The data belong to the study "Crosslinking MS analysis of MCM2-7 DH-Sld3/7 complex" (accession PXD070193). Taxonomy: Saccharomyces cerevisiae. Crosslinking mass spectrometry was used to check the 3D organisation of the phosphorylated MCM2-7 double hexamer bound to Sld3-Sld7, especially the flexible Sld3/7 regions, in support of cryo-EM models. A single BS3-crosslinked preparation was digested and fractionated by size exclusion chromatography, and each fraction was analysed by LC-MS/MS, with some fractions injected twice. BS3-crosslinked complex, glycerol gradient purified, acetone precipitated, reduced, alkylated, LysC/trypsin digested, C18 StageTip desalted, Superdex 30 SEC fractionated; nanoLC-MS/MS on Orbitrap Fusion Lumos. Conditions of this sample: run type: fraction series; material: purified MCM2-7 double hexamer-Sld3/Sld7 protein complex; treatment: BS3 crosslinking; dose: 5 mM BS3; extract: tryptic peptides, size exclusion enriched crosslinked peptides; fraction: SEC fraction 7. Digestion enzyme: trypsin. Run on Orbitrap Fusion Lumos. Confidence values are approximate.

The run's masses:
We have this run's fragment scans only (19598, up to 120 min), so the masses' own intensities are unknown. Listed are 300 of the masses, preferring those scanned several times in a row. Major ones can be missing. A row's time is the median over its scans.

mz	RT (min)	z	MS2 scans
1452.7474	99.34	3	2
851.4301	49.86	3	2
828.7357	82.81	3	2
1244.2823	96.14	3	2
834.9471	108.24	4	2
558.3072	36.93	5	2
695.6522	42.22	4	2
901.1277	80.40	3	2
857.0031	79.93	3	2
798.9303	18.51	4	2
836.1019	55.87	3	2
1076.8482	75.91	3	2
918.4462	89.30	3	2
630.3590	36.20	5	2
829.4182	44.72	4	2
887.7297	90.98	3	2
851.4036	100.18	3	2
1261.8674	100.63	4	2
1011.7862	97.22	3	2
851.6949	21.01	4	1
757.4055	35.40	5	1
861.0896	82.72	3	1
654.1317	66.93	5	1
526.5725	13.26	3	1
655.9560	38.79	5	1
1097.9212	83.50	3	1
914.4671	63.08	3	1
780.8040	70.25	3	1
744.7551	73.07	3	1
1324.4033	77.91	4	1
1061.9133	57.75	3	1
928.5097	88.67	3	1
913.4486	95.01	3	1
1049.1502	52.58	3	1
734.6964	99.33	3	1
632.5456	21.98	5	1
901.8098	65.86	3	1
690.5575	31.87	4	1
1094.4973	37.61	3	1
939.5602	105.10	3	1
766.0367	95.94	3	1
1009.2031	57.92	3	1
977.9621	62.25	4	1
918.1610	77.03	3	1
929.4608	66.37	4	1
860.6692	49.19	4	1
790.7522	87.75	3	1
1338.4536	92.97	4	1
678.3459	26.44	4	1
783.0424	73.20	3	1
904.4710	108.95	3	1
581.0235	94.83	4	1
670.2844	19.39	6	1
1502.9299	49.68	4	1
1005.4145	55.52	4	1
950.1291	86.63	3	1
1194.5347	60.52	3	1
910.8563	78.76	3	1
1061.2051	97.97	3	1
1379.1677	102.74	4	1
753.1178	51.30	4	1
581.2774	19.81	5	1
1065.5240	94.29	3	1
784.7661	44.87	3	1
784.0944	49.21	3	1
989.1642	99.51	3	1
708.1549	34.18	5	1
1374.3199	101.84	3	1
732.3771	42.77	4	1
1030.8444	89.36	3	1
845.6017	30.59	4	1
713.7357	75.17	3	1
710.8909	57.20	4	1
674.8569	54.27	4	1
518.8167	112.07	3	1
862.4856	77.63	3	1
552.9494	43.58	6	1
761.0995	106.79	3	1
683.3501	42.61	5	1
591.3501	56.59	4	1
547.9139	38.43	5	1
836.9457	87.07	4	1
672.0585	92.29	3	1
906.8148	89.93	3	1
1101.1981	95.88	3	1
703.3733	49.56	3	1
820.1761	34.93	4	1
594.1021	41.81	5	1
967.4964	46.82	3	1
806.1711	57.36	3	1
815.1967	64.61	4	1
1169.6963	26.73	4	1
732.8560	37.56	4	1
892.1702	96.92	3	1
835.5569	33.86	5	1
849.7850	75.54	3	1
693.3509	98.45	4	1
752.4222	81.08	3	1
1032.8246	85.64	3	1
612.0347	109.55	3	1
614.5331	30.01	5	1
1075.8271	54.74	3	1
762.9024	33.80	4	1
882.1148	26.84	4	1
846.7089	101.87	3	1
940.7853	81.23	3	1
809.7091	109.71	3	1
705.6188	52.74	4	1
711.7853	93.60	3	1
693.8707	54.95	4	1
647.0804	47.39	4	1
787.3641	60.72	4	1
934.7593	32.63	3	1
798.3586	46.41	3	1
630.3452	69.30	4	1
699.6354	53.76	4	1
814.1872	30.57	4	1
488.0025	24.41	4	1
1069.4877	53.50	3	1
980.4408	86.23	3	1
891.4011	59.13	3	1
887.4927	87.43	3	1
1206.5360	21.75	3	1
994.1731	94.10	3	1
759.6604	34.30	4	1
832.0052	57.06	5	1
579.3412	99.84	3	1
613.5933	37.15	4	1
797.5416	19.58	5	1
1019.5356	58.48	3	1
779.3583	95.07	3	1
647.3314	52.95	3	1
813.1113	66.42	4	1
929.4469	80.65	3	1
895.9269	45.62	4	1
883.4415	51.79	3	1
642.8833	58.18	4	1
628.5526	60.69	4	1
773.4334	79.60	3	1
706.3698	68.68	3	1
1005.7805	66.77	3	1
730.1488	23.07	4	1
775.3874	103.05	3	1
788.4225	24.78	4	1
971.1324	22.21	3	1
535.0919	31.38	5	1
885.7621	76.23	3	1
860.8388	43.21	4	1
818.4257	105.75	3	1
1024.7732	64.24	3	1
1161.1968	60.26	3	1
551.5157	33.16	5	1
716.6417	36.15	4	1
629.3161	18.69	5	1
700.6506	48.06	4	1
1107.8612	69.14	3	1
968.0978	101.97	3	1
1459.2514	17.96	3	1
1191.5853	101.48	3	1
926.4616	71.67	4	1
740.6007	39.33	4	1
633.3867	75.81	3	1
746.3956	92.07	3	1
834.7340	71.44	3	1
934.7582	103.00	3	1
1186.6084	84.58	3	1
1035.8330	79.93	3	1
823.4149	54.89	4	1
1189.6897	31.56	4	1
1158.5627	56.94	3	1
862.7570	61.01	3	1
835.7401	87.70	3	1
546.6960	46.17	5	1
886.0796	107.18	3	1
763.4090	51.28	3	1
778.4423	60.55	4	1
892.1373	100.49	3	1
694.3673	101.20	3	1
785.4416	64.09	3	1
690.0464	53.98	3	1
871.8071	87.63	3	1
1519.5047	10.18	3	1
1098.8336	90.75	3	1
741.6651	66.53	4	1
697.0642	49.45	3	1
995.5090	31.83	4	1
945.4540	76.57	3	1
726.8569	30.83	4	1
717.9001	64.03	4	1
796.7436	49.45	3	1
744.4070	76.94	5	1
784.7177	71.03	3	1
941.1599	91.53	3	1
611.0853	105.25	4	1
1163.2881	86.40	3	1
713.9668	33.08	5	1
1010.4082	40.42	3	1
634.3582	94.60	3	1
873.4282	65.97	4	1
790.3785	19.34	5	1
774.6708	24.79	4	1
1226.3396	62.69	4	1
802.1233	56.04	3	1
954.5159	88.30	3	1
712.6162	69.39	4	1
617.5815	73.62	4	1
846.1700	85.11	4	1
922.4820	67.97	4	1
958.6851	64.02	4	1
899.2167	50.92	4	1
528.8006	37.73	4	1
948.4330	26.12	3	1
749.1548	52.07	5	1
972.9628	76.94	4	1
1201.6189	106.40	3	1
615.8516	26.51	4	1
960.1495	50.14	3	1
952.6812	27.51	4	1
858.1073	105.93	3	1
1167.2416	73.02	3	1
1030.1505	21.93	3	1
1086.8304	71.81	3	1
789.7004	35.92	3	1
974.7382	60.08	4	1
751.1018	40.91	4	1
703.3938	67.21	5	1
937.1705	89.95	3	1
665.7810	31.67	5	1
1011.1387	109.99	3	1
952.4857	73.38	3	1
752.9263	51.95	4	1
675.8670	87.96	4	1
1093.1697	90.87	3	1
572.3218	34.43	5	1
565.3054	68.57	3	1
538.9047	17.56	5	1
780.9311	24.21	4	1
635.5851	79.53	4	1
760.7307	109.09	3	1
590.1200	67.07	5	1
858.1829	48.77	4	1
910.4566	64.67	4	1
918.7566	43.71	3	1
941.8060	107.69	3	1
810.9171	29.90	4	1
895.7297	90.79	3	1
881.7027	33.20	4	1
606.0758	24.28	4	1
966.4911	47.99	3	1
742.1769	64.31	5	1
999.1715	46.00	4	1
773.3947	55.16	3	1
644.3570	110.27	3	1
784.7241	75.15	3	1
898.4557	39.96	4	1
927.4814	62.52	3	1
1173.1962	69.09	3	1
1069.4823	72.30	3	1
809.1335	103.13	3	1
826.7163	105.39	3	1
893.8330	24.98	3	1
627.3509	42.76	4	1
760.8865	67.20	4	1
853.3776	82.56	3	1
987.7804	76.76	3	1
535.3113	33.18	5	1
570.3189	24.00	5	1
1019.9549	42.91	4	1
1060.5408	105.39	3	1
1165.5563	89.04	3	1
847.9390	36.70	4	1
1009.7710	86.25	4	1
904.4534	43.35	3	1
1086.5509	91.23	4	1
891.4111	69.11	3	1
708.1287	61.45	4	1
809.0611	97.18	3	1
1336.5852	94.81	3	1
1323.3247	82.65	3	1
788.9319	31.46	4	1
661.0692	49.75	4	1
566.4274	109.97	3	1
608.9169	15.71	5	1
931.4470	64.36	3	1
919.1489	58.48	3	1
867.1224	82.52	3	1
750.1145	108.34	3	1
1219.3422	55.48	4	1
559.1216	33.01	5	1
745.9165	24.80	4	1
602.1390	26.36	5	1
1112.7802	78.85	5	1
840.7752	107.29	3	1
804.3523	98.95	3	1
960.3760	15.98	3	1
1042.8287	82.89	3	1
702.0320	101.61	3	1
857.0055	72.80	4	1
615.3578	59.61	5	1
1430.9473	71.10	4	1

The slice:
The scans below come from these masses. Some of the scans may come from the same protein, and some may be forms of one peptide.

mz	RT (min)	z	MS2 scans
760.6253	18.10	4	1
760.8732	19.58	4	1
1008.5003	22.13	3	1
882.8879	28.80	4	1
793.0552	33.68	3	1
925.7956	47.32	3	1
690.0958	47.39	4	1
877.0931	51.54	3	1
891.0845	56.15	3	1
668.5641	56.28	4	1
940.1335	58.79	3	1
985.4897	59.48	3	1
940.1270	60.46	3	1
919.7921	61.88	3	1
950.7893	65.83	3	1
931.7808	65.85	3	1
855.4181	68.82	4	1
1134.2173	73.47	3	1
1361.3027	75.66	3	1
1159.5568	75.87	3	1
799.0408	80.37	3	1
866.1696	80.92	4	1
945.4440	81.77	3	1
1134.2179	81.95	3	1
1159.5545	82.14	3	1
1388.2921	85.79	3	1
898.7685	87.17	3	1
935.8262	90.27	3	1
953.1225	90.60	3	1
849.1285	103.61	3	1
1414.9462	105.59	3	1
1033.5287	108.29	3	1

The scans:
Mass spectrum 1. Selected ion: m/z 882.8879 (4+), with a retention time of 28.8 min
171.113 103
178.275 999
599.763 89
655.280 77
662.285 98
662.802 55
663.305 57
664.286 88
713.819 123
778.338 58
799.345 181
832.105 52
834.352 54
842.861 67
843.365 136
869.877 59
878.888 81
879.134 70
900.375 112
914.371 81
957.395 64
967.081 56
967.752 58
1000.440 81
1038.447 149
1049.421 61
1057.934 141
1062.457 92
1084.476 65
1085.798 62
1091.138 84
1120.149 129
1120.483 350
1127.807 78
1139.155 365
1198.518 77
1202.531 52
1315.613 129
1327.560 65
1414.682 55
Assignment: IGSSADVIRADDDVSNNDEEVENGLDHGNSNDR, 99%
Peak annotations: 1139.155 y(32)+++; 1120.483 y(31)+++ M+1; 799.345 y(7); 1038.447 y(28)+++; 1057.934 y(19)++; 1120.149 y(31)+++; 1315.613 b(13); 713.819 y(13)++; 900.375 y(16)++; 171.113 b(2); 662.285 y(6); 599.763 y(11)++; 664.286 y(12)++; 1091.138 y(30)+++; 914.371 y(8); 655.280 y(12)-H2O++; 1198.518 y(11); 842.861 y(15)++; 1327.560 y(12); 1084.476 y(10); 957.395 y(17)++; 1049.421 y(19)-NH3++; 778.338 y(14)++; 967.081 y(26)+++; 1414.682 b(14); 834.352 y(15)-NH3++

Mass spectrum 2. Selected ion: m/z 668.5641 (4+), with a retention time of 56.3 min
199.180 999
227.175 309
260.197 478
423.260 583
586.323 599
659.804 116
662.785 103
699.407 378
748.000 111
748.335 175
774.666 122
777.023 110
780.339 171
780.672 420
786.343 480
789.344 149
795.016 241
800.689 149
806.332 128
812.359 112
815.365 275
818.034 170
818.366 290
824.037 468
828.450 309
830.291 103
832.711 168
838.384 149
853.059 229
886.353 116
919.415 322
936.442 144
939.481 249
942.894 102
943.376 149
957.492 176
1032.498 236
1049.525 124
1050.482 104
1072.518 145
Assignment: ILDEREEFINNTTDEELYYIK, carrying an aluminium ion in place of three protons (+23.958 Da) at an undetermined site, 40%
Peak annotations: 199.180 a(2); 586.323 y(4); 423.260 y(3); 260.197 y(2); 699.407 y(5); 227.175 b(2); 828.450 y(6); 939.481 y(7)-H2O; 957.492 y(7); 780.339 b(6); 1072.518 y(8)

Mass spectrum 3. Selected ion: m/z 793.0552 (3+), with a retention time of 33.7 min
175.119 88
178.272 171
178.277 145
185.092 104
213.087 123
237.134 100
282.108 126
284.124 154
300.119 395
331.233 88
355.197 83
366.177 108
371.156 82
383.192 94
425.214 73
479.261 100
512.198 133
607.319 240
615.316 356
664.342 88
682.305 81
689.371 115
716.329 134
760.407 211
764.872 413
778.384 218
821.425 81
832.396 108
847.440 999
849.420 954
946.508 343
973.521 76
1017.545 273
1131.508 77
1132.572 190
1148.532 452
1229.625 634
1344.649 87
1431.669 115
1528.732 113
Assignment: no reliable match

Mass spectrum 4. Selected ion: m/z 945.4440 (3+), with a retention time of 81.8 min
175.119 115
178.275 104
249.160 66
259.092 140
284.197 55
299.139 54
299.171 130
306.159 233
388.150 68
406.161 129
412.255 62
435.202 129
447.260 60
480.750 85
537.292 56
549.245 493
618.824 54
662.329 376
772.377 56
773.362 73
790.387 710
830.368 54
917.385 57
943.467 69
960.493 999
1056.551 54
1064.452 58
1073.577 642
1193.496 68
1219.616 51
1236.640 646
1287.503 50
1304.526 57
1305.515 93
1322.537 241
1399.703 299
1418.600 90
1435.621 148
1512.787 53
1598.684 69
Assignment: EEFINNTTDEELYYIK(ac)QLNEMR, 90%
Peak annotations: 960.493 y(7); 790.387 y(6); 1236.640 y(9); 1073.577 y(8); 549.245 y(4); 662.329 y(5); 1399.703 y(10); 1322.537 b(11); 306.159 y(2); 1435.621 b(12); 259.092 b(2); 299.171 internal K(ac)Q; 406.161 b(3); 435.202 y(3); 175.119 y(1); 1305.515 b(11)-NH3; 1418.600 b(12)-NH3; 480.750 y(7)++; 773.362 y(6)-NH3; 1598.684 b(13); 1193.496 b(10); 388.150 b(3)-H2O; 412.255 internal IK(ac)Q; 447.260 internal YIK(ac); 1064.452 b(9); 1304.526 b(11)-H2O; 772.377 y(6)-H2O; 537.292 y(8)++; 284.197 internal IK(ac); 618.824 y(9)++; 830.368 b(7)-H2O; 1056.551 y(8)-NH3; 1512.787 y(11); 1219.616 y(9)-NH3

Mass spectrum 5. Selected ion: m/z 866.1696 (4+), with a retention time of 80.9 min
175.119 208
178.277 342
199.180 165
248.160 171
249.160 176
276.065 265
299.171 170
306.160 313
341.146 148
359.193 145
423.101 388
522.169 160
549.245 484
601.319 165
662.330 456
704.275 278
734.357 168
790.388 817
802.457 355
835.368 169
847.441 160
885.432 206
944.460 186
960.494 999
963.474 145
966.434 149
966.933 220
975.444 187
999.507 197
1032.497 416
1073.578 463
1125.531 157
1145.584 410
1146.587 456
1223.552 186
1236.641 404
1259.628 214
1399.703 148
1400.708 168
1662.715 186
Assignment: ILDEREEFINNTTDEELYYIK(ac)QLNEMR at M+1, 95%
Peak annotations: 960.494 y(7); 790.388 y(6); 549.245 y(4); 1073.578 y(8); 1146.587 b(9) M+1; 662.330 y(5); 1032.497 b(8); 1145.584 b(9); 1236.641 y(9); 306.160 y(2); 966.933 b(16)-NH3++ M+1; 1259.628 b(10); 175.119 y(1); 885.432 b(7); 299.171 internal K(ac)Q; 1400.708 y(10) M+1; 199.180 a(2); 966.434 b(16)-NH3++; 1399.703 y(10)

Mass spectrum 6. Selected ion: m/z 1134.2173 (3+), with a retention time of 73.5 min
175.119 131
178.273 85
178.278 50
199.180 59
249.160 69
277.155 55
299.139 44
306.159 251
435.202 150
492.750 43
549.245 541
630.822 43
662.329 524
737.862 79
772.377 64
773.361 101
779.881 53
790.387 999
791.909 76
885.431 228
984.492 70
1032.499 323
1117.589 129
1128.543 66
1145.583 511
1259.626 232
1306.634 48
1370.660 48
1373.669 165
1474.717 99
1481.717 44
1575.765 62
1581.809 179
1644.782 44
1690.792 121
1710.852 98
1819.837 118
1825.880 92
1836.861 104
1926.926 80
Against scan 4, this peptide measures about 566.32 Da heavier. Recurring here: that scan's y(1), y(2), y(3), y(4), y(5) and y(6).
Assignment: ILDEREEFINNTTDEE(-h2o)LYYIKQLNEMR, 65%
Peak annotations: 790.387 y(6); 549.245 y(4); 662.329 y(5); 1145.583 b(9); 1032.499 b(8); 306.159 y(2); 1259.626 b(10); 885.431 b(7); 1581.809 y(12); 1373.669 b(11); 435.202 y(3); 175.119 y(1); 1117.589 a(9); 1690.792 b(14); 1819.837 b(15); 773.361 y(6)-NH3; 1474.717 b(12); 1710.852 y(13); 1825.880 y(14); 1926.926 y(15); 737.862 b(12)++; 249.160 internal LY-CO; 1128.543 y(18)++; 772.377 y(6)-H2O; 1575.765 b(13); 199.180 a(2); 277.155 internal LY

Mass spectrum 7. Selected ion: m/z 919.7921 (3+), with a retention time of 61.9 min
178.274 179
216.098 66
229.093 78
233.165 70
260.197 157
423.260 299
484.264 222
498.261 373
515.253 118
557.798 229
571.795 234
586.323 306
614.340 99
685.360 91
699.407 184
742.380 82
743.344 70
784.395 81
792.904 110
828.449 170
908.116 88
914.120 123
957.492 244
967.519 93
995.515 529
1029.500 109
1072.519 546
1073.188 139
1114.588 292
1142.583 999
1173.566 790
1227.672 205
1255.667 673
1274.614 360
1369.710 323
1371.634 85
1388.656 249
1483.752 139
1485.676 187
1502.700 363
Assignment: KILD(-h2o)EREEFINNTTDEELYYIK, 30%; KILDERE(-h2o)EFINNTTDEELYYIK, 20%; KILDEREE(-h2o)FINNTTDEELYYIK, 20%; KILDE(-h2o)REEFINNTTDEELYYIK, 20%
Same sequence; the site is what is uncertain.
Peak annotations for the first candidate: 1142.583 b(9); 1173.566 y(9); 1255.667 b(10); 1072.519 y(8); 995.515 b(8); 498.261 b(8)++; 1502.700 y(12); 1274.614 y(10); 1369.710 b(11); 586.323 y(4); 423.260 y(3); 1114.588 a(9); 1388.656 y(11); 957.492 y(7); 571.795 b(9)++; 1227.672 a(10); 1485.676 y(12)-NH3; 699.407 y(5); 828.449 y(6); 260.197 y(2); 1483.752 b(12); 914.120 precursor-NH3+++; 792.904 b(13)++; 967.519 a(8); 685.360 b(11)++; 1371.634 y(11)-NH3; 742.380 b(12)++; 784.395 b(13)-NH3++; 229.093 internal NN; 743.344 y(12)-NH3++; 216.098 internal NT

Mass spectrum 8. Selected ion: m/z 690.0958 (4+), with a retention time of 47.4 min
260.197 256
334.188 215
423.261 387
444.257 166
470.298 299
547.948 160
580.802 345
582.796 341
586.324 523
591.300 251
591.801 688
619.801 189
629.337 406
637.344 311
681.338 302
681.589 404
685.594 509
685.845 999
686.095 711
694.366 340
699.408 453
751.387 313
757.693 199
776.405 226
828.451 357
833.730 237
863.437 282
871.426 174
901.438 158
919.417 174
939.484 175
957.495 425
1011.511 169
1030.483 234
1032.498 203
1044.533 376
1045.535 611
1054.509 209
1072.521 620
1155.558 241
Assignment: KILDEREEFINNTT(-h2o)DEELYYIK, 60%; KILDEREEFINNT(-h2o)TDEELYYIK, 20%; KILDEREEFINNTTD(-h2o)EELYYIK, 5%
Same sequence; the site is what is uncertain.
Peak annotations for the first candidate: 685.845 precursor-NH3++++; 686.095 precursor-NH3++++ M+1; 1072.521 y(8); 586.324 y(4); 685.594 precursor-H2O++++; 699.408 y(5); 957.495 y(7); 423.261 y(3); 828.451 y(6); 580.802 b(9)++; 694.366 b(11)++; 751.387 b(12)++; 637.344 b(10)++; 470.298 b(4); 260.197 y(2); 1155.558 y(9); 1054.509 y(8)-H2O; 619.801 y(10)-H2O++; 939.484 y(7)-H2O

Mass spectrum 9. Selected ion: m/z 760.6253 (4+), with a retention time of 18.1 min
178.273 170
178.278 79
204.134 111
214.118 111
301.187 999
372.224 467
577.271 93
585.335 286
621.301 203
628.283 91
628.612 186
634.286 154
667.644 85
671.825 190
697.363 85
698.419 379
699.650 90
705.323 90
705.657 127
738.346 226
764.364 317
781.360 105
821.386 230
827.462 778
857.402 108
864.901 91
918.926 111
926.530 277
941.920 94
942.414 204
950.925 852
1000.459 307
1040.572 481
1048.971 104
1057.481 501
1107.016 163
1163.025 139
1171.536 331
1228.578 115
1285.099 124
Assignment: KNHKEEM(ox)SQLTGQNSGDVNVEINVAPGK, 99%
Peak annotations: 301.187 y(3); 950.925 b(17)++; 827.462 y(8); 1057.481 b(19)++; 1040.572 y(10); 372.224 y(4); 698.419 y(7); 1171.536 b(21)++; 764.364 b(13)++; 1000.459 b(8); 585.335 y(6); 926.530 y(9); 821.386 b(14)++; 738.346 b(20)+++; 942.414 b(17)-NH3++; 621.301 b(10)++; 671.825 b(11)++; 1107.016 b(20)++; 634.286 b(17)+++; 1163.025 b(21)-NH3++; 705.657 b(19)+++ M+1; 1285.099 b(23)++; 214.118 internal VN; 204.134 y(2); 781.360 b(21)+++; 1048.971 b(19)-NH3++; 941.920 b(17)-H2O++; 864.901 b(15)++; 705.323 b(19)+++

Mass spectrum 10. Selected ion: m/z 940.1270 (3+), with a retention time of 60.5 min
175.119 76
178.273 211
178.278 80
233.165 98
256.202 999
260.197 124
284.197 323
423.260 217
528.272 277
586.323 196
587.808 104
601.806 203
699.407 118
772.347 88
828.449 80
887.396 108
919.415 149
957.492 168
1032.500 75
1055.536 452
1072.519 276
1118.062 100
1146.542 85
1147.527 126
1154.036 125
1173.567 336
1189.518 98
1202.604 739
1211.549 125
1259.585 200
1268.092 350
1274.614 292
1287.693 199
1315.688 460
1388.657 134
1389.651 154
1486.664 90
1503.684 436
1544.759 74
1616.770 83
Assignment: K(ac)ILDEREEFINN(deam)TTDEELYYIK, 60%; K(ac)ILDEREEFIN(deam)NTTDEELYYIK, 30%
Peak annotations for the first candidate: 256.202 a(2); 1202.604 b(9); 1315.688 b(10); 1055.536 b(8); 1503.684 y(12); 1268.092 y(20)++; 1173.567 y(9); 284.197 b(2); 1274.614 y(10); 528.272 b(8)++; 1072.519 y(8); 423.260 y(3); 601.806 b(9)++; 1259.585 y(20)-NH3++; 1287.693 a(10); 586.323 y(4); 957.492 y(7); 1389.651 y(11); 1154.036 y(18)++; 1211.549 y(19)++; 260.197 y(2); 699.407 y(5); 1486.664 y(12)-NH3; 1616.770 y(13); 828.449 y(6); 1544.759 b(12)

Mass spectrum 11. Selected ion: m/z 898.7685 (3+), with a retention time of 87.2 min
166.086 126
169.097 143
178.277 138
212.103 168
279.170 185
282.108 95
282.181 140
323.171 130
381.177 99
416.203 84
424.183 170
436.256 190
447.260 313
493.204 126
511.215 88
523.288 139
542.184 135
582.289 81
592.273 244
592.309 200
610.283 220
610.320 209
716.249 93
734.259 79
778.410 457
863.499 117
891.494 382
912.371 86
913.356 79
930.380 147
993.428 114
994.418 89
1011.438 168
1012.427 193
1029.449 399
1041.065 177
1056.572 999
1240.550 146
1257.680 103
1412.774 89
Assignment: EDNNSSSPVVPNPDSVPPQLSSPALF, 90%
Peak annotations: 1056.572 y(10); 1029.449 b(10); 447.260 y(4); 610.283 internal PNPDSV; 610.320 internal PPQLSS; 1012.427 b(10)-NH3; 436.256 internal PPQL; 279.170 y(2); 424.183 internal PNPD; 212.103 internal PN; 1011.438 b(10)-H2O; 930.380 b(9); 1240.550 b(12); 169.097 internal PA; 282.181 internal PAL; 523.288 internal PPQLS; 542.184 b(5)-H2O; 323.171 internal PPQ; 166.086 y(1); 716.249 b(7)-H2O; 511.215 internal PNPDS; 912.371 b(9)-H2O; 913.356 b(9)-NH3; 734.259 b(7)

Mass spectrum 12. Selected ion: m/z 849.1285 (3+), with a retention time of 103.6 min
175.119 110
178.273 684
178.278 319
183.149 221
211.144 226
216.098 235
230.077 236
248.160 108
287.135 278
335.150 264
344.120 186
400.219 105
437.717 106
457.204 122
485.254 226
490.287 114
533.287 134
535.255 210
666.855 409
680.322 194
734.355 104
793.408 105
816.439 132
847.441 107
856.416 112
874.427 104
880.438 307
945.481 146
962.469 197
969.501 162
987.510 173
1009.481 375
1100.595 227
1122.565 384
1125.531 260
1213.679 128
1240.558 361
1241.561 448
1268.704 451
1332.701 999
Assignment: SQAINTSATILLPLIESLM(ox)VVC(cam)R, 99%
Peak annotations: 1332.701 y(11); 1268.704 y(11)-CH4SO; 666.855 y(11)++; 1122.565 y(9); 1009.481 y(8); 880.438 y(7); 287.135 b(3); 335.150 y(2); 216.098 b(2); 1100.595 b(11); 211.144 internal LP; 183.149 internal LP-CO; 680.322 y(5); 987.510 b(10); 969.501 b(10)-H2O; 945.481 y(8)-CH4SO; 533.287 y(4); 816.439 y(7)-CH4SO; 1213.679 b(12); 856.416 b(9)-H2O; 175.119 y(1); 793.408 y(6); 400.219 b(4); 874.427 b(9)

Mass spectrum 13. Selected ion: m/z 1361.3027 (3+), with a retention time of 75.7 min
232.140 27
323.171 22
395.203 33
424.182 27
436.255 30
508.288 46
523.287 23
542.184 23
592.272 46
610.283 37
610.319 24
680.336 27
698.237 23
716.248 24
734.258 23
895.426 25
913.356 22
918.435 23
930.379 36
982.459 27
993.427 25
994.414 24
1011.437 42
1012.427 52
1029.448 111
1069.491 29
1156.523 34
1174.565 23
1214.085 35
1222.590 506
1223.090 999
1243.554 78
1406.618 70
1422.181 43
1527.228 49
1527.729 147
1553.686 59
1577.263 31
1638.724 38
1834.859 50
Against scan 11, the neutral mass is about 1387.60 Da heavier. Shared peaks include scan 11's b(7), b(9) and b(10). Moved by the same mass: scan 11's y(1) to 1553.686 (y(14) here), y(4) to 1834.859 (y(17) here).
Assignment: EDNNSSSPVVPNPDSVPPQLSSPALFYSSSSSQGDIYGR, 90%
Peak annotations: 1223.090 y(23)++ M+1; 1222.590 y(23)++; 1527.729 y(29)++ M+1; 1029.448 b(10); 1243.554 y(12); 1406.618 y(13); 1553.686 y(14); 1012.427 b(10)-NH3; 1834.859 y(17); 1527.228 y(29)++; 508.288 y(4); 1011.437 b(10)-H2O; 1638.724 b(16); 610.283 internal PNPDSV; 930.379 b(9); 1214.085 y(23)-NH3++; 1156.523 y(11); 395.203 y(3); 436.255 internal PPQL; 1069.491 y(10); 424.182 internal PNPD; 232.140 y(2); 680.336 y(6); 982.459 y(9); 895.426 y(8); 610.319 internal PPQLSS; 716.248 b(7)-H2O; 542.184 b(5)-H2O; 523.287 internal PPQLS; 734.258 b(7); 913.356 b(9)-NH3; 323.171 internal PPQ

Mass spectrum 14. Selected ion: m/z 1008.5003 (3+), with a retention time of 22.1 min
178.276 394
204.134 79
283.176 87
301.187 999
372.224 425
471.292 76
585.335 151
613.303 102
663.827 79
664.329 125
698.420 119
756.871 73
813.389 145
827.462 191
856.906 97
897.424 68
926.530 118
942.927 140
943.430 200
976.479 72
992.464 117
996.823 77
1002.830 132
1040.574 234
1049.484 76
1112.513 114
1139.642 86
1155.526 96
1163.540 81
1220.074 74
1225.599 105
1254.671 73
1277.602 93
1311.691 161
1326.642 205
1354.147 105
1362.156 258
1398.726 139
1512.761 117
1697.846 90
Compared with scan 9, the neutral mass is about 15.99 Da lighter. Recurring here: that scan's y(2), y(3), y(4), y(6), y(7), y(8), y(9) and y(10). Moved by the same mass, divided by the ion's charge: scan 9's b(10)++ to 613.303, b(11)++ to 663.827, b(14)++ to 813.389, b(15)++ to 856.906, b(17)++ to 942.927.
Assignment: KNHKEEMSQLTGQNSGDVNVEINVAPGK, 99%
Peak annotations: 301.187 y(3); 372.224 y(4); 1362.156 b(25)++; 1040.574 y(10); 1326.642 b(11); 943.430 b(17)++ M+1; 827.462 y(8); 1311.691 y(13); 585.335 y(6); 813.389 b(14)++; 942.927 b(17)++; 1398.726 y(14); 1002.830 precursor-NH3+++; 664.329 b(11)++ M+1; 698.420 y(7); 926.530 y(9); 992.464 b(18)++; 1512.761 y(15); 1112.513 b(9); 1225.599 b(10); 613.303 b(10)++; 856.906 b(15)++; 1697.846 y(17); 283.176 y(3)-H2O; 1139.642 y(11); 1163.540 b(21)++; 204.134 y(2); 663.827 b(11)++; 471.292 y(5); 1049.484 b(19)++; 1220.074 b(22)++; 1254.671 y(12); 897.424 b(7)

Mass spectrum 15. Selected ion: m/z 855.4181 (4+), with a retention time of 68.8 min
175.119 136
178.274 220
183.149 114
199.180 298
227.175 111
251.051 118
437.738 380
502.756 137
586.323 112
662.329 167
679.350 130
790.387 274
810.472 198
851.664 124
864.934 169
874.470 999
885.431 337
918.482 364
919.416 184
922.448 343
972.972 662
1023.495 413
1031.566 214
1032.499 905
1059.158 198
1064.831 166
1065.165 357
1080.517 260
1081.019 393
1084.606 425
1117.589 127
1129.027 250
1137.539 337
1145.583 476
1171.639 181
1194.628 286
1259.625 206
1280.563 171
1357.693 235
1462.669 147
Relative to scan 4, this peptide measures about 584.33 Da heavier. Recurring here: that scan's y(1), y(5) and y(6).
Assignment: ILDEREEFINNTTDEELYYIKQLNEMR, 99%
Peak annotations: 1032.499 b(8); 972.972 y(15)++; 1145.583 b(9); 1023.495 y(16)++; 1081.019 y(17)++ M+1; 918.482 y(7); 1065.165 y(25)+++ M+1; 922.448 y(14)++; 1137.539 y(18)++; 885.431 b(7); 199.180 a(2); 1194.628 y(9); 790.387 y(6); 1080.517 y(17)++; 1129.027 y(18)-NH3++; 1357.693 y(10); 1031.566 y(8); 1259.625 b(10); 864.934 y(13)++; 662.329 y(5); 1064.831 y(25)+++; 175.119 y(1); 679.350 y(10)++; 1117.589 a(9); 227.175 b(2)

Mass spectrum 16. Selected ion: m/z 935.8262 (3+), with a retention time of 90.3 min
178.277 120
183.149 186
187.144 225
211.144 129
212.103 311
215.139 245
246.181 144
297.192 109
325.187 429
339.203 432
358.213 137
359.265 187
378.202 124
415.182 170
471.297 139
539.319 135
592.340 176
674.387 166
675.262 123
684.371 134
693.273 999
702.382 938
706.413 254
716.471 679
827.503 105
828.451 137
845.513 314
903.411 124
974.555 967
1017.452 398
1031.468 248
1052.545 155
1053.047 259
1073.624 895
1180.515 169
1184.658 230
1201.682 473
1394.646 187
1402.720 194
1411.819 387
Assignment: TLYPNIPTTDYDPLQVEEPFLLVK, 90%
Peak annotations: 693.273 internal PTTDYD; 974.555 y(8); 702.382 b(6); 1073.624 y(9); 716.471 y(6); 1201.682 y(10); 339.203 internal PLQ; 325.187 internal PNI; 1411.819 y(12); 845.513 y(7); 212.103 internal PN; 1053.047 y(18)++ M+1; 706.413 y(12)++; 215.139 b(2); 1184.658 y(10)-NH3; 187.144 a(2); 359.265 y(3); 1394.646 b(12); 183.149 internal IP-CO; 592.340 y(10)-H2O++; 415.182 internal PTTD; 674.387 a(6); 1052.545 y(18)++; 246.181 y(2); 471.297 internal PFLL; 358.213 internal PFL; 684.371 b(6)-H2O; 211.144 internal IP; 378.202 b(3); 827.503 y(7)-H2O

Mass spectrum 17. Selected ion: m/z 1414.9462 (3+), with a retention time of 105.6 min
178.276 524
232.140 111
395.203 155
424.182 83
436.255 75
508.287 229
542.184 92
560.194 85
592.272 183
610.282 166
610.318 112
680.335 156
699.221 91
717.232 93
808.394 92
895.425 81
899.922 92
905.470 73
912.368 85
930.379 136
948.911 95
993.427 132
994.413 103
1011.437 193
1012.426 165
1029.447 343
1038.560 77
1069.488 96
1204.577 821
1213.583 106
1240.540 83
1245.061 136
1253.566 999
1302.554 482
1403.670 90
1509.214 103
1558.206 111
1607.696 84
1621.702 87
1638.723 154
Assignment: EDNNSSSPVVPNPDSVPPQLSSPALFY(ph)SS(ph)SSSQGDIYGR at M+1, 25%; EDNNSSSPVVPNPDSVPPQLSSPALFYS(ph)S(ph)SSSQGDIYGR at M+1, 15%; EDNNSSSPVVPNPDSVPPQLSSPALFY(ph)S(ph)SSSSQGDIYGR at M+1, 10%; EDNNSSSPVVPNPDSVPPQLSS(ph)PALFYSS(ph)SSSQGDIYGR at M+1, 10%
Same sequence; the site is what is uncertain.
Peak annotations for the first candidate: 1253.566 y(23)-H3PO4++; 1302.554 y(23)++; 1029.447 b(10); 508.287 y(4); 1011.437 b(10)-H2O; 610.282 internal PNPDSV; 1012.426 b(10)-NH3; 680.335 y(6); 395.203 y(3); 1638.723 b(16); 930.379 b(9); 610.318 internal PPQLSS; 232.140 y(2); 1558.206 y(29)-H3PO4++; 1069.488 y(10); 948.911 y(17)-H3PO4++; 717.232 b(7)-NH3; 808.394 y(7); 542.184 b(5)-H2O; 1621.702 b(16)-NH3; 560.194 b(5); 912.368 b(9)-H2O; 1240.540 b(12); 424.182 internal PNPD; 895.425 y(8); 436.255 internal PPQL

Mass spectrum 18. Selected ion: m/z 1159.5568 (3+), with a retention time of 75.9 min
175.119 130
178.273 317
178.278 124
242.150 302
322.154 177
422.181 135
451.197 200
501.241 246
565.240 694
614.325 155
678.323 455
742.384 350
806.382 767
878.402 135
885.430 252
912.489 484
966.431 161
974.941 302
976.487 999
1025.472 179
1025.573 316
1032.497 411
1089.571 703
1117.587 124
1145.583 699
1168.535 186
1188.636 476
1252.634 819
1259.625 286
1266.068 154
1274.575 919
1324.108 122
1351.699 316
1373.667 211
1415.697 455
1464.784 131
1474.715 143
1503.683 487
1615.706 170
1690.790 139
Relative to scan 15, the neutral mass is about 58.01 Da heavier. Shared peaks include scan 15's b(7), b(8), b(9), b(10) and y(1). Moved by the same mass: that scan's y(7) to 976.487, y(8) to 1089.571, y(9) to 1252.634, y(10) to 1415.697.
Assignment: ILDEREEFINNTTDEELYYIK(ac)QLNEM(ox)R, 90%
Peak annotations: 976.487 y(7); 1252.634 y(9); 806.382 y(6); 1089.571 y(8); 1145.583 b(9); 565.240 y(4); 912.489 y(7)-CH4SO; 1188.636 y(9)-CH4SO; 678.323 y(5); 1415.697 y(10); 1032.497 b(8); 742.384 y(6)-CH4SO; 1025.573 y(8)-CH4SO; 1351.699 y(10)-CH4SO; 974.941 b(16)++; 242.150 internal QL; 1259.625 b(10); 885.430 b(7); 501.241 y(4)-CH4SO; 1373.667 b(11); 451.197 y(3); 322.154 y(2); 966.431 b(16)-NH3++; 614.325 y(5)-CH4SO; 1474.715 b(12); 1690.790 b(14); 1464.784 y(11)-CH4SO; 175.119 y(1); 1117.587 a(9)

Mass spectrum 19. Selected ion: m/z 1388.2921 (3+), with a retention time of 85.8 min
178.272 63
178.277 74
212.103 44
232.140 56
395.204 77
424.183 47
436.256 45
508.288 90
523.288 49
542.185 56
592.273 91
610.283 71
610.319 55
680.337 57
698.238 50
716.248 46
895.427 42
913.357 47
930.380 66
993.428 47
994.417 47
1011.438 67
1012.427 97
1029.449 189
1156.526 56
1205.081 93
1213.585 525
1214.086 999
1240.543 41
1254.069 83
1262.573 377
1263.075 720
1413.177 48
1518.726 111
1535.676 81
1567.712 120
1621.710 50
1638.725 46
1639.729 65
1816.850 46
Assignment: EDNNSSSPVVPNPDSVPPQLSSPALFYS(ph)SSSSQGDIYGR at M+1, 60%; EDNNSSSPVVPNPDSVPPQLSSPALFYSSSS(ph)SQGDIYGR at M+1, 15%; EDNNSSSPVVPNPDSVPPQLSSPALFYSSS(ph)SSQGDIYGR at M+1, 10%; EDNNSSSPVVPNPDSVPPQLSSPALFYSS(ph)SSSQGDIYGR at M+1, 5%
Same sequence; the site is what is uncertain.
Peak annotations for the first candidate: 1214.086 y(23)-H3PO4++ M+1; 1263.075 y(23)++ M+1; 1213.585 y(23)-H3PO4++; 1262.573 y(23)++; 1029.449 b(10); 1012.427 b(10)-NH3; 508.288 y(4); 1254.069 y(23)-NH3++; 1535.676 y(14)-H3PO4; 395.204 y(3); 610.283 internal PNPDSV; 1011.438 b(10)-H2O; 930.380 b(9); 1639.729 b(16) M+1; 680.337 y(6); 1156.526 y(11); 542.185 b(5)-H2O; 232.140 y(2); 610.319 internal PPQLSS; 1621.710 b(16)-NH3; 523.288 internal PPQLS; 424.183 internal PNPD; 913.357 b(9)-NH3; 1638.725 b(16); 716.248 b(7)-H2O; 1816.850 y(17)-H3PO4; 436.256 internal PPQL; 212.103 internal PN; 895.427 y(8); 1240.543 b(12)

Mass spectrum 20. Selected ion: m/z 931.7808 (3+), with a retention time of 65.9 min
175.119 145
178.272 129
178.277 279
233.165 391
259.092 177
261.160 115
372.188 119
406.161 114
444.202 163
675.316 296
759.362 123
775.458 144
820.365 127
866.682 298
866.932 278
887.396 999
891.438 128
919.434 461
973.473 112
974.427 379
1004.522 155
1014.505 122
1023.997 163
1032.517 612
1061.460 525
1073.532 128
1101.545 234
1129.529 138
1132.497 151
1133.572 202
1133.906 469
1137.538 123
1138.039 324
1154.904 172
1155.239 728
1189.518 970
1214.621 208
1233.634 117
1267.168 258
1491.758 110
Assignment: EEFINNTTDEELYYIKQLNEMR at M+1, 25%; EEFINNTTDEELYYIKQLN(deam)EMR, 10%
Deamidation and a 13C precursor both add about 1 Da.
Peak annotations for the first candidate: 1138.039 y(18)++ M+1; 259.092 b(2); 175.119 y(1); 1137.538 y(18)++; 1014.505 y(16)-H2O++; 406.161 b(3)

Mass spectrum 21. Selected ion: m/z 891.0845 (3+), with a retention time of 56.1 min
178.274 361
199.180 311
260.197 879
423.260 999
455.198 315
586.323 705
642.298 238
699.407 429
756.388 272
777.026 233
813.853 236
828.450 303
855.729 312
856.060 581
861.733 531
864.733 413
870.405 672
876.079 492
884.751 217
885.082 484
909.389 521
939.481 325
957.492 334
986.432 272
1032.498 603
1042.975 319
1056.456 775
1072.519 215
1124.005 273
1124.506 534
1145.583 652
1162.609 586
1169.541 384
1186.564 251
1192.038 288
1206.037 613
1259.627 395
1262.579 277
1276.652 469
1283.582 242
Assignment: ILDEREEFINNTTDEELYYIK plus an aluminium ion in place of three protons (+23.958 Da), site not determined, 90%
Peak annotations: 423.260 y(3); 260.197 y(2); 1056.456 b(8); 586.323 y(4); 909.389 b(7); 885.082 precursor-H2O+++; 699.407 y(5); 1169.541 b(9); 957.492 y(7); 939.481 y(7)-H2O; 455.198 b(7)++; 199.180 a(2); 828.450 y(6); 1283.582 b(10); 642.298 b(10)++; 1072.519 y(8)

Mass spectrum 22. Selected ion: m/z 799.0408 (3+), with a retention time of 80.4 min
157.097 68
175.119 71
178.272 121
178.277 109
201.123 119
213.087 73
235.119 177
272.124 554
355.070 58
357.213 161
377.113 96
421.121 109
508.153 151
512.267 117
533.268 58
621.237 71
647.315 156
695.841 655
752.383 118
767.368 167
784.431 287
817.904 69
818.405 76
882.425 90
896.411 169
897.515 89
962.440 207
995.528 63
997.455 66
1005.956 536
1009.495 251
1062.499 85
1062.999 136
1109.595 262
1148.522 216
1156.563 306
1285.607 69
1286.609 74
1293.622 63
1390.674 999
Assignment: VGDLSC(cam)EMIPHFLESFAEASR, 99%
Peak annotations: 1390.674 y(12); 695.841 y(12)++; 272.124 b(3); 1005.956 y(17)++; 1156.563 y(10); 1009.495 y(9); 1148.522 y(20)++; 962.440 y(16)++; 235.119 internal PH; 896.411 y(8); 767.368 y(7); 647.315 y(11)++; 508.153 internal SC(cam)EM; 1062.999 y(18)++ M+1; 201.123 internal LS; 752.383 y(13)++; 421.121 internal C(cam)EM; 377.113 internal SC(cam)E; 882.425 y(15)++; 1062.499 y(18)++; 818.405 y(14)++ M+1; 175.119 y(1); 817.904 y(14)++; 157.097 b(2); 1293.622 y(11); 533.268 y(5)

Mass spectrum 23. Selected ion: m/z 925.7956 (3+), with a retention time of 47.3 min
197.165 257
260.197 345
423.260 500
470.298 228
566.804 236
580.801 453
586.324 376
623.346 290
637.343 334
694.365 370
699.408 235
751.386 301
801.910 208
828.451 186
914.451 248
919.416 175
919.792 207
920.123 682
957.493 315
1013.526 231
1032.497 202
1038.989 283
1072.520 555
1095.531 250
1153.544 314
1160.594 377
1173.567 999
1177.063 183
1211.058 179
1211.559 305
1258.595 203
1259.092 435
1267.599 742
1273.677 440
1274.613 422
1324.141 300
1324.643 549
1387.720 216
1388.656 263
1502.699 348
Relative to scan 21, this peptide measures about 104.13 Da heavier. Recurring here: scan 21's y(2), y(3), y(4), y(5), y(6), y(7) and y(8). Shifted by that mass, divided by the ion's charge: scan 21's b(7) to 1013.526 (b(8) here), b(8) to 1160.594 (b(9) here), b(9) to 1273.677 (b(10) here), b(10) to 1387.720 (b(11) here), b(10)++ to 694.365 (b(11)++ here).
Assignment: KILDEREEFINNTTDEELYYIK, 99%
Peak annotations: 1173.567 y(9); 1267.599 y(20)++; 920.123 precursor-NH3+++; 1072.520 y(8); 1324.643 y(21)++ M+1; 423.260 y(3); 580.801 b(9)++; 1273.677 b(10); 1259.092 y(20)-NH3++; 1274.613 y(10); 1160.594 b(9); 586.324 y(4); 694.365 b(11)++; 1502.699 y(12); 260.197 y(2); 637.343 b(10)++; 957.493 y(7); 1153.544 y(18)++; 1211.559 y(19)++ M+1; 751.386 b(12)++; 1324.141 y(21)++; 1038.989 b(17)++; 1388.656 y(11); 1095.531 b(18)++; 699.408 y(5); 1013.526 b(8); 470.298 b(4); 1387.720 b(11); 801.910 b(13)++; 919.792 precursor-H2O+++; 1258.595 b(20)++; 828.451 y(6); 1177.063 b(19)++; 1211.058 y(19)++

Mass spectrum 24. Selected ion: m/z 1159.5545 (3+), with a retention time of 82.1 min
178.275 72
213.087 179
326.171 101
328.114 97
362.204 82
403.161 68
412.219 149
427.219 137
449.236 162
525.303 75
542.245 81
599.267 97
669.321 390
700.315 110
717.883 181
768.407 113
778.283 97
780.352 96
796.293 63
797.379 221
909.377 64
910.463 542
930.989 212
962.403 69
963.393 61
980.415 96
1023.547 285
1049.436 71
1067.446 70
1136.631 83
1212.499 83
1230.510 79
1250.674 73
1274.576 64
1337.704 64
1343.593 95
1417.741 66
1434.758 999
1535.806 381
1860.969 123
Assignment: EYQTNC(cam)LASYISADPDITPSNLILQGYSGTGK, 99%
Peak annotations: 1434.758 y(14); 910.463 y(9); 669.321 y(7); 1535.806 y(15); 1023.547 y(10); 797.379 y(8); 930.989 y(18)++; 717.883 y(14)++; 213.087 internal DP; 449.236 y(5); 412.219 internal PSNL; 427.219 internal PDIT; 1860.969 y(18); 768.407 y(15)++; 326.171 internal PDI; 328.114 internal DPD; 778.283 b(6)-H2O; 780.352 y(8)-NH3; 980.415 b(8); 1343.593 b(11); 1212.499 b(10)-H2O; 1136.631 y(11); 362.204 y(4); 1230.510 b(10); 525.303 internal PSNLI; 1250.674 y(12); 1049.436 b(9)-H2O; 1067.446 b(9); 962.403 b(8)-H2O; 403.161 b(3)-H2O; 1417.741 y(14)-NH3; 1337.704 y(13); 909.377 b(7); 796.293 b(6); 963.393 b(8)-NH3

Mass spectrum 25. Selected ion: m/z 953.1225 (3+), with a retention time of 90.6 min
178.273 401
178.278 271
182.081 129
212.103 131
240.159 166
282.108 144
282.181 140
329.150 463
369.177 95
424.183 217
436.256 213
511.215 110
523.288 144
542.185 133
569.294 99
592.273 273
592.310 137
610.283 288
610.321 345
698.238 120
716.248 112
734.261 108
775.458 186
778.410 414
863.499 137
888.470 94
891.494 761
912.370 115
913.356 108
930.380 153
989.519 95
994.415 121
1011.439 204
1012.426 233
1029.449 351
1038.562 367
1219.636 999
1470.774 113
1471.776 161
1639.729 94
Compared with scan 11, this peptide measures about 163.06 Da heavier. Shared peaks include that scan's b(7), b(9) and b(10). Moved by the same mass: that scan's y(1) to 329.150 (y(2) here), y(4) to 610.321 (y(5) here), y(10) to 1219.636 (y(11) here).
Assignment: EDNNSSSPVVPNPDSVPPQLSSPALFY, 90%
Peak annotations: 1219.636 y(11); 329.150 y(2); 1029.449 b(10); 610.321 y(5); 610.283 internal PNPDSV; 1012.426 b(10)-NH3; 424.183 internal PNPD; 436.256 internal PPQL; 1011.439 b(10)-H2O; 930.380 b(9); 523.288 internal PPQLS; 282.181 internal PAL; 542.185 b(5)-H2O; 182.081 y(1); 912.370 b(9)-H2O; 716.248 b(7)-H2O; 511.215 internal PNPDS; 734.261 b(7); 913.356 b(9)-NH3

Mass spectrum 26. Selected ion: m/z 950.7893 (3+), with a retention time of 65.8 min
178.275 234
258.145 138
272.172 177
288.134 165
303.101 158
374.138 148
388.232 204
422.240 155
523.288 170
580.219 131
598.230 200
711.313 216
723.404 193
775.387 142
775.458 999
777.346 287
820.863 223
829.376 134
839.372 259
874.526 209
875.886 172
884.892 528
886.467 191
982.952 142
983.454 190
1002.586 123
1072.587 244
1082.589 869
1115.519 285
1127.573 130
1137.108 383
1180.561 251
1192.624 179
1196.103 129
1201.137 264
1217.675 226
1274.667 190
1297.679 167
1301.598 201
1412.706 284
Assignment: (ac)-MEASHLQIYWHDSQPVYSLTFQK, 99%
Peak annotations: 1082.589 y(9); 884.892 b(14)++; 777.346 b(12)++; 1115.519 b(9); 1412.706 y(12); 839.372 b(7); 820.863 b(13)++; 711.313 b(6); 1301.598 b(10); 598.230 b(5); 723.404 y(6); 886.467 y(7); 983.454 b(16)++ M+1; 875.886 b(14)-H2O++; 523.288 y(4); 1297.679 y(11); 303.101 b(2); 422.240 y(3); 374.138 b(3); 982.952 b(16)++; 775.387 y(13)++; 258.145 y(2)-NH3; 580.219 b(5)-H2O

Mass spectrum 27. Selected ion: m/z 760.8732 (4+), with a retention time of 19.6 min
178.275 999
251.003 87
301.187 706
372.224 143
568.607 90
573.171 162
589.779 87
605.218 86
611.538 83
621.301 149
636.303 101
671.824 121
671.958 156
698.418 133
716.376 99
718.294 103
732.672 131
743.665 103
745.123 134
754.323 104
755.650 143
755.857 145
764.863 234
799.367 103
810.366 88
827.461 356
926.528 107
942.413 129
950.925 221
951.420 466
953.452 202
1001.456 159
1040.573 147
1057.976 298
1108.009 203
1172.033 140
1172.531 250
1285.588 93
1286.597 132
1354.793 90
Against scan 9, this peptide measures about 0.99 Da heavier. Recurring here: that scan's b(10)++, b(11)++, y(3), y(4), y(7), y(8), y(9) and y(10). Moved by the same mass, divided by the ion's charge: that scan's b(13)++ to 764.863, b(17)++ to 951.420, b(19)++ to 1057.976, b(21)++ to 1172.033, b(23)++ to 1285.588.
Assignment: KNHKEEM(ox)SQLTGQ(deam)NSGDVNVEINVAPGK, 50%; KNHKEEM(ox)SQLTGQN(deam)SGDVNVEINVAPGK, 30%
Same sequence; the site is what is uncertain.
Peak annotations for the first candidate: 301.187 y(3); 951.420 b(17)++; 827.461 y(8); 1057.976 b(19)++; 1172.531 b(21)++ M+1; 764.863 b(13)++; 621.301 b(10)++; 1040.573 y(10); 755.857 b(13)-H2O++; 372.224 y(4); 1172.033 b(21)++; 698.418 y(7); 942.413 b(17)-H2O++; 671.824 b(11)++; 926.528 y(9); 1285.588 b(23)++

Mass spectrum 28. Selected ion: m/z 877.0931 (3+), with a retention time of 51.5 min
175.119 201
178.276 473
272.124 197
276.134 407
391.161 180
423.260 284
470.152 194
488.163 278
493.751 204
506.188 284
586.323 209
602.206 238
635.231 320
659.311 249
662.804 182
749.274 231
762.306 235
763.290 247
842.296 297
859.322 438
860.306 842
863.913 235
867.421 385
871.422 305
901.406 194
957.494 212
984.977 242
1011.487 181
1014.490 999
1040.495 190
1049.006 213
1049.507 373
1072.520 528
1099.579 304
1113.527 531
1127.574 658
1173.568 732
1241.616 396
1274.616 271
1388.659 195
Assignment: ILD(-h2o)EREEFINNTTDEELYYIK, 30%; ILDEREE(-h2o)FINNTTDEELYYIK, 20%; ILDE(-h2o)REEFINNTTDEELYYIK, 20%; ILDERE(-h2o)EFINNTTDEELYYIK, 20%
Same sequence; the site is what is uncertain.
Peak annotations for the first candidate: 1014.490 b(8); 1173.568 y(9); 1127.574 b(9); 1072.520 y(8); 1241.616 b(10); 867.421 b(7); 871.422 precursor-NH3+++; 1099.579 a(9); 423.260 y(3); 1274.616 y(10); 957.494 y(7); 586.323 y(4); 1388.659 y(11)

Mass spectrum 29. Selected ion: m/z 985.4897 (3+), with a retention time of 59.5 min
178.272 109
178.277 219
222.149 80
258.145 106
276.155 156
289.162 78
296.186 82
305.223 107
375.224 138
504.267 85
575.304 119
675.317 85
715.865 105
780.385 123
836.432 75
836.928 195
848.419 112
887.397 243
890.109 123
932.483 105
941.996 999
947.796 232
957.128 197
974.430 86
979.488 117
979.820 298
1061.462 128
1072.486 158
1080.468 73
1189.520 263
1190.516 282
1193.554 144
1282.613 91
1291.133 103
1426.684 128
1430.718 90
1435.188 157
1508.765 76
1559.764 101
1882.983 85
Assignment: not identified

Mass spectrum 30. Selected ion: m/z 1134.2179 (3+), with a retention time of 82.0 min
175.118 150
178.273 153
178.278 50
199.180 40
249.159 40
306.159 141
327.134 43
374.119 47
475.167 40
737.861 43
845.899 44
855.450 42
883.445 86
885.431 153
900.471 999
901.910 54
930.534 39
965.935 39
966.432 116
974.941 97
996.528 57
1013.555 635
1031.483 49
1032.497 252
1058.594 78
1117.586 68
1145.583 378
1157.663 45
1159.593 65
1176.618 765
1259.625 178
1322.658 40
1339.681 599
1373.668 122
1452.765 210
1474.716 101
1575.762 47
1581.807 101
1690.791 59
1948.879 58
Assignment: none found

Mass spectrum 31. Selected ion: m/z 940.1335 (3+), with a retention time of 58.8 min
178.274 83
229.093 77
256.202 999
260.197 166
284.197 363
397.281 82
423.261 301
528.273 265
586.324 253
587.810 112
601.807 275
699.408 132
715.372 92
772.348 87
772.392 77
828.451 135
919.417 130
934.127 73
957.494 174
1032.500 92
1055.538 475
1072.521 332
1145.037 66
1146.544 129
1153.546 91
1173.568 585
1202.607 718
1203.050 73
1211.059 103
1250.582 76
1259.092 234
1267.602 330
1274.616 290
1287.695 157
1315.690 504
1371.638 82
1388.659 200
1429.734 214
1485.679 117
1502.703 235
Assignment: K(ac)ILDEREEFINNTTDEELYYIK at M+1, 90%; (ac)-KILDEREEFINNTTDEELYYIK at M+1, 10%
Same sequence; the site is what is uncertain.
Peak annotations for the first candidate: 256.202 a(2); 1202.607 b(9); 1173.568 y(9); 1315.690 b(10); 1055.538 b(8); 284.197 b(2); 1072.521 y(8); 1267.602 y(20)++; 423.261 y(3); 1274.616 y(10); 601.807 b(9)++; 528.273 b(8)++; 586.324 y(4); 1502.703 y(12); 1259.092 y(20)-NH3++; 1429.734 b(11); 1388.659 y(11); 957.494 y(7); 260.197 y(2); 1287.695 a(10); 828.451 y(6); 699.408 y(5); 1485.679 y(12)-NH3; 1211.059 y(19)++; 715.372 b(11)++; 1153.546 y(18)++; 397.281 b(3); 1371.638 y(11)-NH3; 229.093 internal NN; 772.392 b(12)++; 934.127 precursor-NH3+++; 1145.037 y(18)-NH3++

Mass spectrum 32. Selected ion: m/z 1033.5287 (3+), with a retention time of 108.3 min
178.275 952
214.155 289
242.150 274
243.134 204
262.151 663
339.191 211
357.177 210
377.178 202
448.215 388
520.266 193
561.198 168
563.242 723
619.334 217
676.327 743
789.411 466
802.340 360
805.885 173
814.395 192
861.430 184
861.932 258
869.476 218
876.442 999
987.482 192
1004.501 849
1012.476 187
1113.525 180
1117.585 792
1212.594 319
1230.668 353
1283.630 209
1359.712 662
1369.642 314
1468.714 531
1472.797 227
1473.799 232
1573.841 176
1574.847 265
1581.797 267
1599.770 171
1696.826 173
Assignment: QLPSDC(cam)TPLTVANQTIEILQSLIDADSR, 98%
Peak annotations: 876.442 y(8); 1004.501 y(9); 1117.585 y(10); 676.327 y(6); 563.242 y(5); 262.151 y(2); 1359.712 y(12); 789.411 y(7); 448.215 y(4); 802.340 b(7); 1230.668 y(11); 1212.594 b(11); 214.155 a(2); 242.150 b(2); 1574.847 y(14) M+1; 1473.799 y(13) M+1; 1472.797 y(13); 1283.630 b(12); 243.134 internal IE; 377.178 y(3); 987.482 y(9)-NH3; 1012.476 b(9); 1113.525 b(10); 1573.841 y(14); 561.198 internal PSDC(cam)T

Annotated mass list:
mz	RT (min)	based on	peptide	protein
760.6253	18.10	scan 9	KNHKEEM(ox)SQLTGQNSGDVNVEINVAPGK	-
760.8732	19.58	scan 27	KNHKEEM(ox)SQLTGQ(deam)NSGDVNVEINVAPGK (uncertain)	-
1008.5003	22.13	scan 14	KNHKEEMSQLTGQNSGDVNVEINVAPGK	-
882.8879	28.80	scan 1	IGSSADVIRADDDVSNNDEEVENGLDHGNSNDR	TOM1
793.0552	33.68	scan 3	unlabelled	-
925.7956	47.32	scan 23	KILDEREEFINNTTDEELYYIK	MCM4
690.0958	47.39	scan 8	KILDEREEFINNTT(-h2o)DEELYYIK (site uncertain)	MCM4
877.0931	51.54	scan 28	ILD(-h2o)EREEFINNTTDEELYYIK (site uncertain)	MCM4
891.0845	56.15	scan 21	ILDEREEFINNTTDEELYYIK plus an aluminium ion in place of three protons (+23.958 Da), site not determined	MCM4
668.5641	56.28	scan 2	ILDEREEFINNTTDEELYYIK with an aluminium ion in place of three protons (+23.958 Da) (unlocalised) (only a guess)	MCM4, if the peptide is right
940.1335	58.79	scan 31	K(ac)ILDEREEFINNTTDEELYYIK at M+1 (site uncertain)	MCM4
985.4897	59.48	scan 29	unlabelled	-
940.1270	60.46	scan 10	K(ac)ILDEREEFINN(deam)TTDEELYYIK (uncertain)	MCM4
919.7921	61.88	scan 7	KILD(-h2o)EREEFINNTTDEELYYIK (site uncertain)	MCM4
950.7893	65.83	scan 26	(ac)-MEASHLQIYWHDSQPVYSLTFQK	CAC2
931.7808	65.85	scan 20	EEFINNTTDEELYYIKQLNEMR at M+1 (only a guess)	MCM4, if the peptide is right
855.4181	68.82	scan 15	ILDEREEFINNTTDEELYYIKQLNEMR	MCM4
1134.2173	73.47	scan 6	ILDEREEFINNTTDEE(-h2o)LYYIKQLNEMR (uncertain)	MCM4, if the peptide is right
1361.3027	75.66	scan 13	EDNNSSSPVVPNPDSVPPQLSSPALFYSSSSSQGDIYGR	MCM4
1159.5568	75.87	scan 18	ILDEREEFINNTTDEELYYIK(ac)QLNEM(ox)R	MCM4
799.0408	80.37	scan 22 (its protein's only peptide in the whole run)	VGDLSC(cam)EMIPHFLESFAEASR	HIS3 (rests on one peptide)
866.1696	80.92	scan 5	ILDEREEFINNTTDEELYYIK(ac)QLNEMR at M+1	MCM4
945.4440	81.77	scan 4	EEFINNTTDEELYYIK(ac)QLNEMR	MCM4
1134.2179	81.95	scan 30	unlabelled	-
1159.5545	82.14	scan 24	EYQTNC(cam)LASYISADPDITPSNLILQGYSGTGK	ORC5
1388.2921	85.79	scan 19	EDNNSSSPVVPNPDSVPPQLSSPALFYS(ph)SSSSQGDIYGR at M+1 (site uncertain)	MCM4
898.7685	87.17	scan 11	EDNNSSSPVVPNPDSVPPQLSSPALF	MCM4
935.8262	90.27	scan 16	TLYPNIPTTDYDPLQVEEPFLLVK	ORC5
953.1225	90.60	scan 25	EDNNSSSPVVPNPDSVPPQLSSPALFY	MCM4
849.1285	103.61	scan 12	SQAINTSATILLPLIESLM(ox)VVC(cam)R	TOM1
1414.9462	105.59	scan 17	EDNNSSSPVVPNPDSVPPQLSSPALFY(ph)SS(ph)SSSQGDIYGR at M+1 (only a guess)	MCM4, if the peptide is right
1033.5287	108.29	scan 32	QLPSDC(cam)TPLTVANQTIEILQSLIDADSR	TOM1

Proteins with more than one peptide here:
- Scans 1, 12 and 32: 3 peptides of E3 ubiquitin-protein ligase TOM1 (TOM1, Q03280). These scans cover residues 2404-2436, 2536-2563 and 2799-2821 of its 3268 residues.
- Scans 4, 5, 7, 8, 10, 11, 13, 15, 18, 19, 21, 23, 25, 28 and 31: 7 peptides of DNA replication licensing factor MCM4 (MCM4, P30665). These scans cover residues 11-49 and 207-234 of its 933 residues. Scans 2, 6, 17 and 20 may belong here too.
- Scans 16 and 24: 2 peptides of Origin recognition complex subunit 5 (ORC5, P50874). These scans cover residues 12-43 and 87-110 of its 479 residues.